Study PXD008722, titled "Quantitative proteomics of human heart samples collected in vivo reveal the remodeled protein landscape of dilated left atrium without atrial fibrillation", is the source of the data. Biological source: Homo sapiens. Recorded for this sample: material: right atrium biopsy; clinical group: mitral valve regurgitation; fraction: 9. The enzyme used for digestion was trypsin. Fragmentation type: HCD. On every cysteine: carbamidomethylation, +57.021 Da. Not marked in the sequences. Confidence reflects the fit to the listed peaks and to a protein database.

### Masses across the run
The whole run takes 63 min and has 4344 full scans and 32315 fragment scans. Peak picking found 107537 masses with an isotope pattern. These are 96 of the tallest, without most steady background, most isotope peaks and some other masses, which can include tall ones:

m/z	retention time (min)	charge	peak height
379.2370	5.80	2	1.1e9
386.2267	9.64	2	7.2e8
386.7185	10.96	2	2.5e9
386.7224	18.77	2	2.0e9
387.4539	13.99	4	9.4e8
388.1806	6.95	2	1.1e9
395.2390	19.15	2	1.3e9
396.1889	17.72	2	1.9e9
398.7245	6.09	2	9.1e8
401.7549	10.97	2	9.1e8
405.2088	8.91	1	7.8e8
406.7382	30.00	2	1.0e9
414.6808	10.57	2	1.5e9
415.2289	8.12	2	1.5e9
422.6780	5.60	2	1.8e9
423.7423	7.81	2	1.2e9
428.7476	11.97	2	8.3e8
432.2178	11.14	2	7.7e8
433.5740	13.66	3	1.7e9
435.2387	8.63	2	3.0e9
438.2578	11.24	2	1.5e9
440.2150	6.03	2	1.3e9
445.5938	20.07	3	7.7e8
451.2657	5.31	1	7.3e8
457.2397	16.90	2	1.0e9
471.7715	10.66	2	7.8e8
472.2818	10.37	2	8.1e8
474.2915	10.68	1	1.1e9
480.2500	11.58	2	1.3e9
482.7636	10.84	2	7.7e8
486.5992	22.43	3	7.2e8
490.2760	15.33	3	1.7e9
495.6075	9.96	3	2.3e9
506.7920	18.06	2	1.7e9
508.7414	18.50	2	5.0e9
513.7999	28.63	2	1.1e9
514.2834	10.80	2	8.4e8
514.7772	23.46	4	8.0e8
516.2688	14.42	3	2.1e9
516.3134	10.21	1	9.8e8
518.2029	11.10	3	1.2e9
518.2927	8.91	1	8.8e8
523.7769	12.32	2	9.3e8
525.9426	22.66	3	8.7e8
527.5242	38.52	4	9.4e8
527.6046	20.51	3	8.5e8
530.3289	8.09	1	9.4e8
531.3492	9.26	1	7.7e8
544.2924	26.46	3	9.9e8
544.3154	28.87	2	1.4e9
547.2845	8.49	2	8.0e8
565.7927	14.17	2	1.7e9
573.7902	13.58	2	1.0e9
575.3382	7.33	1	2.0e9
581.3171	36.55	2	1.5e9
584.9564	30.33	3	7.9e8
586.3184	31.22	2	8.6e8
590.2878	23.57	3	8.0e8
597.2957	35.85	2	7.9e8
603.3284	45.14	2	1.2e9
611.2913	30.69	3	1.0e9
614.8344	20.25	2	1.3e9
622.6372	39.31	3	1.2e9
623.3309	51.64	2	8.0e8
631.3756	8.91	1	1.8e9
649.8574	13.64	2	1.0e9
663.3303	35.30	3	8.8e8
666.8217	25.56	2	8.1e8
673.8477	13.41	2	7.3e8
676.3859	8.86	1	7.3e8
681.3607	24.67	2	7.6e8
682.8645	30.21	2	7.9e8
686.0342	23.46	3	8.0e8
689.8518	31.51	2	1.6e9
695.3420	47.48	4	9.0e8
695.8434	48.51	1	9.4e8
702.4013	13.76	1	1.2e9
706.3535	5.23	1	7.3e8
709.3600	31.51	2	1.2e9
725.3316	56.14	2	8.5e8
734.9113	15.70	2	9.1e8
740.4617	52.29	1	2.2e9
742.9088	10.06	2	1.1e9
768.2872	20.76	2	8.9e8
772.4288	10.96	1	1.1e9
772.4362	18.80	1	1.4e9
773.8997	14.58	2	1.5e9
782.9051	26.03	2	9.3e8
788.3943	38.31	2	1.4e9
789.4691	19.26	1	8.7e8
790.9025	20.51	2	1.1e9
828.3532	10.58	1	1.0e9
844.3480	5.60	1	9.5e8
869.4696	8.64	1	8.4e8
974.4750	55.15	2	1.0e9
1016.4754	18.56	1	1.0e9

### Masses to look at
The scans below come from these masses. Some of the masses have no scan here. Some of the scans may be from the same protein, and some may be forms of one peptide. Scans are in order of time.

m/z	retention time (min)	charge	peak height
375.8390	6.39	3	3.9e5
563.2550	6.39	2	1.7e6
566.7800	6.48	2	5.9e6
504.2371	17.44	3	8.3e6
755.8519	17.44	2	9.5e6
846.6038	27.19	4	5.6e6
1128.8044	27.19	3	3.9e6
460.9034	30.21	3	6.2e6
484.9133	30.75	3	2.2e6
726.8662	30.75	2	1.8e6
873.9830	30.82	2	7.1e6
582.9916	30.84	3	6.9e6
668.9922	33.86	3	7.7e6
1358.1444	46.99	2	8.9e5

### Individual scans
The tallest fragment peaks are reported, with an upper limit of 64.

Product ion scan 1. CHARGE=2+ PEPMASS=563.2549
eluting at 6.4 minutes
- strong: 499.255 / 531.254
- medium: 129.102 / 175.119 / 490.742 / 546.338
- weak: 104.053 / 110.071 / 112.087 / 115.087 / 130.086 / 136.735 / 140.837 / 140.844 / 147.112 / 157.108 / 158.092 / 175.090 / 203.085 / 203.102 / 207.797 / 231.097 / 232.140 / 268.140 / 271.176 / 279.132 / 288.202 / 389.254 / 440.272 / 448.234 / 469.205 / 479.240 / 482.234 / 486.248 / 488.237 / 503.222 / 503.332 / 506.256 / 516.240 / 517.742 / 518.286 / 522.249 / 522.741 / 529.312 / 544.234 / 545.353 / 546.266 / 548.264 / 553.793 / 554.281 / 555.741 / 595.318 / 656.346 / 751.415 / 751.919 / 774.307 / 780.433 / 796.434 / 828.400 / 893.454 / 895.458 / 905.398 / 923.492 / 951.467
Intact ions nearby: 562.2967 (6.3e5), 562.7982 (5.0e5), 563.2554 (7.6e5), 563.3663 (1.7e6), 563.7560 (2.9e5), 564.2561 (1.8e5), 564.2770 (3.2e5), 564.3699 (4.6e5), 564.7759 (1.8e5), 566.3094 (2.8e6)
Putative peptide: REEEM(ox)M(ox)IR - 90%
From: Splicing factor, proline- and glutamine-rich (SFPQ, P23246)
Peak identities: y1 (175.119), y2 (288.202), b4 (544.234), y1-H2O (157.108), y1-NH3 (158.092), y2-NH3 (271.176), y7-CH4SO (905.398), b2-H2O (268.140), b6-CH4SO (774.307), a4 (516.240), parent-CH4SO^2 (531.254), Imm-M (104.053), Imm-R-NH3 (112.087)

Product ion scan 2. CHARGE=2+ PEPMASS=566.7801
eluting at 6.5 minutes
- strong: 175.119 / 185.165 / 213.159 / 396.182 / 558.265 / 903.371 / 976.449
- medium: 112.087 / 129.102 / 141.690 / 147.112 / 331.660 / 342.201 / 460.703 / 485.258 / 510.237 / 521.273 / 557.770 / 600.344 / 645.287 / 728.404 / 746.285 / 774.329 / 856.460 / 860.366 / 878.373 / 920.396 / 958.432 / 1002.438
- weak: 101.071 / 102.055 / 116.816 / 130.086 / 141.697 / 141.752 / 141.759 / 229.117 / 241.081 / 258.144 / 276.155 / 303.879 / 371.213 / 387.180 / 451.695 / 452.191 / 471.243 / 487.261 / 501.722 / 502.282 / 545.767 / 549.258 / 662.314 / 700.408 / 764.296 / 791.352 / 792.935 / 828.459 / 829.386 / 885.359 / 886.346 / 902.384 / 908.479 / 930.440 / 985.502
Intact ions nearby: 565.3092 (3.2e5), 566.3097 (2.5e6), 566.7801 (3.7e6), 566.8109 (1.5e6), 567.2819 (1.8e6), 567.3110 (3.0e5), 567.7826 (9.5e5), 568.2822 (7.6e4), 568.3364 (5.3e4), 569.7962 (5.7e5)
Putative peptide: LVEECNGRR - 99%
From: Phosphatidylserine lipase ABHD16A (ABHD16A, O95870)
Peak identities: y1 (175.119), y4 (502.282), y5 (662.314), y5^2 (331.660), y6 (791.352), y6^2 (396.182), y7 (920.396), y7^2 (460.703), y8^2 (510.237), b2 (213.159), b3 (342.201), b4 (471.243), b8 (958.432), y3-NH3 (371.213), y4-NH3 (485.258), y5-NH3 (645.287), y6-NH3 (774.329), y6-H2O^2 (387.180), y7-H2O (902.384), y7-NH3 (903.371), y7-H2O^2 (451.695), y7-NH3^2 (452.191), y8-NH3 (1002.438), y8-NH3^2 (501.722), a2 (185.165), a8 (930.440), parent-H2O^2 (557.770), parent-NH3^2 (558.265), internal VE (229.117), Imm-E (102.055), Imm-R-NH3 (112.087)
Probable second peptide in the scan: RSAATLQQEK (2+, m/z 566.31): y1 (147.112), y2 (276.155), b5 (487.261), b6 (600.344), b7 (728.404), b8 (856.460), b9 (985.502)

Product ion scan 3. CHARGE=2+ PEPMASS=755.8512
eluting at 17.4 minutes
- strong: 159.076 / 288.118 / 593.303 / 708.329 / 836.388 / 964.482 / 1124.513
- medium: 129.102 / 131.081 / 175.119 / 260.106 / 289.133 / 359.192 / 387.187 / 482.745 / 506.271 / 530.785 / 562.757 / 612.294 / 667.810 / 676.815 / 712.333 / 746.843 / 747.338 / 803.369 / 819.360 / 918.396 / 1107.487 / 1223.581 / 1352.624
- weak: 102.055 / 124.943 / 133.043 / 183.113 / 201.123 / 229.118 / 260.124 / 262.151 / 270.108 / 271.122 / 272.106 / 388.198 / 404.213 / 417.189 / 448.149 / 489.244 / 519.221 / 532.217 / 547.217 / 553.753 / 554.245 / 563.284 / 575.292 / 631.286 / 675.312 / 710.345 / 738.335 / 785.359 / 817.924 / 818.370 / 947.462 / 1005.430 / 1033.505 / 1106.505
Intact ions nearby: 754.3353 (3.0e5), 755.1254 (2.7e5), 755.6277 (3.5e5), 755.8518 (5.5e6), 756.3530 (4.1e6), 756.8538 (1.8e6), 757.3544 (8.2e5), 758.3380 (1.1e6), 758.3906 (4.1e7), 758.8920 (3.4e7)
Putative peptide: SAEVCKQDSPFSR - 99%
From: A-kinase anchor protein 1, mitochondrial (AKAP1, Q92667)
Peak identities: y1 (175.119), y2 (262.151), y4 (506.271), y5 (593.303), y6 (708.329), y7 (836.388), y8 (964.482), y8^2 (482.745), y9 (1124.513), y9^2 (562.757), y10 (1223.581), y10^2 (612.294), y11 (1352.624), y11^2 (676.815), y12^2 (712.333), b2 (159.076), b3 (288.118), b4 (387.187), b5 (547.217), b6 (675.312), b7 (803.369), b8 (918.396), b9 (1005.430), y4-NH3 (489.244), y5-H2O (575.292), y7-H2O (818.370), y7-NH3 (819.360), y8-NH3 (947.462), y9-H2O (1106.505), y9-NH3 (1107.487), y9-H2O^2 (553.753), y9-NH3^2 (554.245), y11-H2O^2 (667.810), b3-H2O (270.108), b7-H2O (785.359), a2 (131.081), a3 (260.124), a4 (359.192), a5 (519.221), parent-H2O^2 (746.843), parent-NH3^2 (747.338), internal EV-CO (201.123), internal EV (229.118), internal VC (260.106), internal CK (289.133), internal VCK (388.198), internal CKQ (417.189), internal CKQD (532.217), Imm-E (102.055), Imm-C(cam) (133.043)

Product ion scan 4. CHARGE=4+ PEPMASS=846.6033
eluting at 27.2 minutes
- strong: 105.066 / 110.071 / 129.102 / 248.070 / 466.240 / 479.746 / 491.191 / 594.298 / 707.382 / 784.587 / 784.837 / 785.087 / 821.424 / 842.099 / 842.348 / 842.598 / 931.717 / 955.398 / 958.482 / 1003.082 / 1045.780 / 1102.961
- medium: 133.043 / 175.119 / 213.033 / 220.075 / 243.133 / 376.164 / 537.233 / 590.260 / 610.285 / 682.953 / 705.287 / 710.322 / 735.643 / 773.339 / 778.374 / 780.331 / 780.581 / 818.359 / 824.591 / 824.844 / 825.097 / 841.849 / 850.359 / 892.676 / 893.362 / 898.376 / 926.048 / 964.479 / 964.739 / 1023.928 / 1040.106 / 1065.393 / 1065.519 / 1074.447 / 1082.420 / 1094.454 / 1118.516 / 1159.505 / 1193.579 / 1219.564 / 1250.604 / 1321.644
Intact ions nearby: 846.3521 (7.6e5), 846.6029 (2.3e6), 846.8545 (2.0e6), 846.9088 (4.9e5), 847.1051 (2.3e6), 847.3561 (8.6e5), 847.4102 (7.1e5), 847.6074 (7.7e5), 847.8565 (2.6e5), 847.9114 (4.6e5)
Putative peptide: SCKDVDECALGTHNCSEAETCHNIQGSFR via the M+1 peak - 99%
From: Fibulin-2 (FBLN2, P98095)
Peak identities: y1 (175.119), y4 (466.240), y5 (594.298), y6 (707.382), y7 (821.424), y8 (958.482), y8^2 (479.746), y9 (1118.516), y10 (1219.564), y10^2 (610.285), y12^2 (710.322), y14^2 (818.359), y15^2 (898.376), y16^2 (955.398), y17^2 (1023.928), y17^3 (682.953), y18^2 (1074.447), y19^2 (1102.961), y19^3 (735.643), y20^2 (1159.505), y20^3 (773.339), y22^3 (850.359), y24^3 (931.717), y25^3 (964.739), y26^3 (1003.082), y27^3 (1045.780), y27^4 (784.587), y28^4 (824.591), b2 (248.070), b3 (376.164), b4 (491.191), b5 (590.260), b6 (705.287), b9 (1065.393), b19^2 (1082.420), b23^3 (892.676), y19-NH3^2 (1094.454), a2 (220.075), parent-H2O^4 (841.849), parent-NH3^4 (842.099), Imm-H (110.071), Imm-C(cam) (133.043), y27^4 M+1 (784.837), y27^4 M+2 (785.087), y28^4 M+1 (824.844), y28^4 M+2 (825.097), parent-NH3^4 M+1 (842.348), parent-NH3^4 M+2 (842.598)

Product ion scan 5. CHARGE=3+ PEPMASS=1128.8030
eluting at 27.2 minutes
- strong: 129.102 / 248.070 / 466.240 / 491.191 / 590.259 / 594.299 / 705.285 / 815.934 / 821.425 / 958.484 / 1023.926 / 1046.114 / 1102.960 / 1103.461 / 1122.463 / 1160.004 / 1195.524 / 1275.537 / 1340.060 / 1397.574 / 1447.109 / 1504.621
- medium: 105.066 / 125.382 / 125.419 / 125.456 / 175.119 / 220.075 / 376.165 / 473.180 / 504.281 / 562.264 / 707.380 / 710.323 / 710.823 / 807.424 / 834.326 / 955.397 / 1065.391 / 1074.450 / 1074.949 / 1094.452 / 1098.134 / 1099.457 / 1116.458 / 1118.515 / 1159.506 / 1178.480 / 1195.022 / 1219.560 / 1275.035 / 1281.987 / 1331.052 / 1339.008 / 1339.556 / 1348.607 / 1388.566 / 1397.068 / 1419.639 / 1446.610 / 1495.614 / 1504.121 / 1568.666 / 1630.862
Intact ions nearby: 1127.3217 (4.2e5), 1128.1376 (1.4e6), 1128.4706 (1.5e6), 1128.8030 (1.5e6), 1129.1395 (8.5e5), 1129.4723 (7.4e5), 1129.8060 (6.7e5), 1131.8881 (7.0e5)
Putative peptide: SCKDVDECALGTHNCSEAETCHNIQGSFR via the M+2 peak - 99%
From: Fibulin-2 (FBLN2, P98095)
Peak identities: y1 (175.119), y4 (466.240), y5 (594.299), y6 (707.380), y7 (821.425), y8 (958.484), y9 (1118.515), y10 (1219.560), y11 (1348.607), y12 (1419.639), y12^2 (710.323), y16^2 (955.397), y17^2 (1023.926), y18^2 (1074.450), y19^2 (1102.960), y20^2 (1159.506), y21^2 (1195.022), y22^2 (1275.035), y23^2 (1339.556), y24^2 (1397.068), y25^2 (1446.610), y26^2 (1504.121), b2 (248.070), b3 (376.165), b4 (491.191), b5 (590.259), b6 (705.285), b7 (834.326), b9 (1065.391), b10 (1178.480), y19-NH3^2 (1094.452), y23-NH3^2 (1331.052), y24-NH3^2 (1388.566), y26-NH3^2 (1495.614), b4-H2O (473.180), a2 (220.075), a5 (562.264), parent-NH3^3 (1122.463), y12^2 M+1 (710.823), y18^2 M+1 (1074.949), y19^2 M+1 (1103.461), y20^2 M+1 (1160.004), y21^2 M+1 (1195.524), y22^2 M+1 (1275.537), y23^2 M+1 (1340.060), y24^2 M+1 (1397.574), y25^2 M+1 (1447.109), y26^2 M+1 (1504.621)

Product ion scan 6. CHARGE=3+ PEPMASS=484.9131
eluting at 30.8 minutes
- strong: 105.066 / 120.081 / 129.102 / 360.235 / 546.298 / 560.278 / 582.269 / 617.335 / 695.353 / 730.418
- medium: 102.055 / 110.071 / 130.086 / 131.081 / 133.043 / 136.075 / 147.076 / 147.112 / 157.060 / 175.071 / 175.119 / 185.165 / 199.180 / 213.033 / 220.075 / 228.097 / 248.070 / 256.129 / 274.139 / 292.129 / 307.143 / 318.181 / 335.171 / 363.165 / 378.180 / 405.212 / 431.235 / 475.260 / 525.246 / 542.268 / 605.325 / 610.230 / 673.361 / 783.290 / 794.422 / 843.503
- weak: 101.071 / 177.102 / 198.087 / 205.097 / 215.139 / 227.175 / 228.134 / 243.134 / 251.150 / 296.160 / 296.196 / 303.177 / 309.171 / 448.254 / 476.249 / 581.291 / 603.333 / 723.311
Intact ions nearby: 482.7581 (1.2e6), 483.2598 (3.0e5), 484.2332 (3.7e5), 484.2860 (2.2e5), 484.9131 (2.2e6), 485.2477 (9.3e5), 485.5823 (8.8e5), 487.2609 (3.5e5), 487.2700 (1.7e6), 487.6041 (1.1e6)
Putative peptide: SCASGFLLAADGKR - 99%
From: Fibulin-2 (FBLN2, P98095)
Peak identities: y1 (175.119), y3 (360.235), y4 (475.260), y5 (546.298), y6 (617.335), y6^2 (309.171), y7 (730.418), y8 (843.503), y12^2 (603.333), b2 (248.070), b6 (610.230), b7 (723.311), a2 (220.075), internal SGF (292.129), internal GFL (318.181), internal ASGF (363.165), internal SGFL (405.212), Imm-F (120.081), Imm-C(cam) (133.043)

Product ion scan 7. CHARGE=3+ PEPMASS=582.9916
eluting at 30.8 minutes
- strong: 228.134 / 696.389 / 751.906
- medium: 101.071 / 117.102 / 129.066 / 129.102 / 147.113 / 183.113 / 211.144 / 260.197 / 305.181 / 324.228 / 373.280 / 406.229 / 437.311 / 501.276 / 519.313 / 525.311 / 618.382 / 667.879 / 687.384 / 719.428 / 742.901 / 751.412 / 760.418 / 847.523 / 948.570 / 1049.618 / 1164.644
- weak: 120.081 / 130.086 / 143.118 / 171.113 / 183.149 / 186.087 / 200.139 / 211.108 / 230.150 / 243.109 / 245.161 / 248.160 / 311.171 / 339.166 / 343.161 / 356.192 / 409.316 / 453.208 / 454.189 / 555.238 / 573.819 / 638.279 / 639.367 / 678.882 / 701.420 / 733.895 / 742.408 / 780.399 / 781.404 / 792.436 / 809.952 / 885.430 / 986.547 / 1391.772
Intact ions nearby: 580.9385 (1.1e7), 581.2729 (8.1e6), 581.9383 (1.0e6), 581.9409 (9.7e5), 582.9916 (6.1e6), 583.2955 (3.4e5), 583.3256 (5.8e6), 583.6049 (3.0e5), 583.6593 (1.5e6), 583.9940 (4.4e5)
Putative peptide: GAVQGGLDTTKTVLTGTK - 99%
From: Perilipin-4 (PLIN4, Q96Q06)
Peak identities: y1 (147.113), y2 (248.160), y3 (305.181), y4 (406.229), y5 (519.313), y6 (618.382), y7 (719.428), y8 (847.523), y9 (948.570), y10 (1049.618), y10^2 (525.311), y11 (1164.644), y12^2 (639.367), y13^2 (667.879), y14 (1391.772), y14^2 (696.389), y15^2 (760.418), y16^2 (809.952), b2 (129.066), b3 (228.134), b4 (356.192), y1-H2O (129.102), y1-NH3 (130.086), y2-H2O (230.150), y7-H2O (701.420), y11-H2O^2 (573.819), y14-H2O^2 (687.384), y15-H2O^2 (751.412), y15-NH3^2 (751.906), b4-NH3 (339.166), b6-NH3 (453.208), a2 (101.071), a3 (200.139), internal AV-CO (143.118), internal AV (171.113), internal QG (186.087), internal QGG (243.109), internal GGLD (343.161)

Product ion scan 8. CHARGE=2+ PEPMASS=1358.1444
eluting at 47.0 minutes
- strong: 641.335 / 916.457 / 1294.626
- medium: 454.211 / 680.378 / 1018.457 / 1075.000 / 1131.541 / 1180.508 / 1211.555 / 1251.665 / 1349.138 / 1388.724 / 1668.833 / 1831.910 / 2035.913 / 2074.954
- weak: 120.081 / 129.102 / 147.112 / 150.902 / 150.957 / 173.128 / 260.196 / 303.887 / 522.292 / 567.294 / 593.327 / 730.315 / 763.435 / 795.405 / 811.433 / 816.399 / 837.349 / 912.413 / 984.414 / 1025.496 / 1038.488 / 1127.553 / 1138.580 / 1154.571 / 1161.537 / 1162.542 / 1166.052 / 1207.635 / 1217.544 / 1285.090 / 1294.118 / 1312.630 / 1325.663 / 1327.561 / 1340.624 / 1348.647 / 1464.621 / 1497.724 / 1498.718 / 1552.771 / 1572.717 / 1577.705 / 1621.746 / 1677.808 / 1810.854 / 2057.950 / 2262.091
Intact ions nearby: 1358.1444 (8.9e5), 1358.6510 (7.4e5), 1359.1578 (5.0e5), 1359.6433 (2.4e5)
Putative peptide: IAGRQDPGTELLHCENEDLICFK - 99%
From: Adenosine 5'-monophosphoramidase HINT3 (HINT3, Q9NQE9)
Peak identities: y1 (147.112), y3 (454.211), y4 (567.294), y5 (680.378), y8 (1038.488), y10 (1327.561), y11 (1464.621), y12 (1577.705), y17 (2074.954), b6 (641.335), b8 (795.405), b10 (1025.496), b11 (1138.580), b12 (1251.665), b13 (1388.724), b15 (1677.808), b18 (2035.913), b18^2 (1018.457), b19^2 (1075.000), b20 (2262.091), b20^2 (1131.541), b21^2 (1211.555), b22^2 (1285.090), y1-H2O (129.102), parent-H2O^2 (1349.138), Imm-F (120.081)

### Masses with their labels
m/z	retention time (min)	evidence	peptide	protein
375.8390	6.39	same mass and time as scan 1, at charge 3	REEEM(ox)M(ox)IR	SFPQ
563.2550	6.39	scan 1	REEEM(ox)M(ox)IR	SFPQ
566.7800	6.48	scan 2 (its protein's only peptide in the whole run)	LVEECNGRR	ABHD16A (rests on one peptide)
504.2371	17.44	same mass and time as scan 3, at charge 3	SAEVCKQDSPFSR	AKAP1
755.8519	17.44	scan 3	SAEVCKQDSPFSR	AKAP1
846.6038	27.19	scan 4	SCKDVDECALGTHNCSEAETCHNIQGSFR via the M+1 peak	FBLN2
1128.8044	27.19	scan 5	SCKDVDECALGTHNCSEAETCHNIQGSFR via the M+2 peak	FBLN2
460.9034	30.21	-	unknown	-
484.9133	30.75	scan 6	SCASGFLLAADGKR	FBLN2
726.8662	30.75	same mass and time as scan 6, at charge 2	SCASGFLLAADGKR	FBLN2
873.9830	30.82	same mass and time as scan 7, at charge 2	GAVQGGLDTTKTVLTGTK	PLIN4
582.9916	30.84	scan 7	GAVQGGLDTTKTVLTGTK	PLIN4
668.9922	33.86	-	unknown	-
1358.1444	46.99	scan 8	IAGRQDPGTELLHCENEDLICFK	HINT3

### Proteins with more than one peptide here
- Scans 4, 5 and 6: 2 peptides of Fibulin-2 (FBLN2, P98095). These scans cover residues 927-940 and 1022-1050 of its 1184 residues.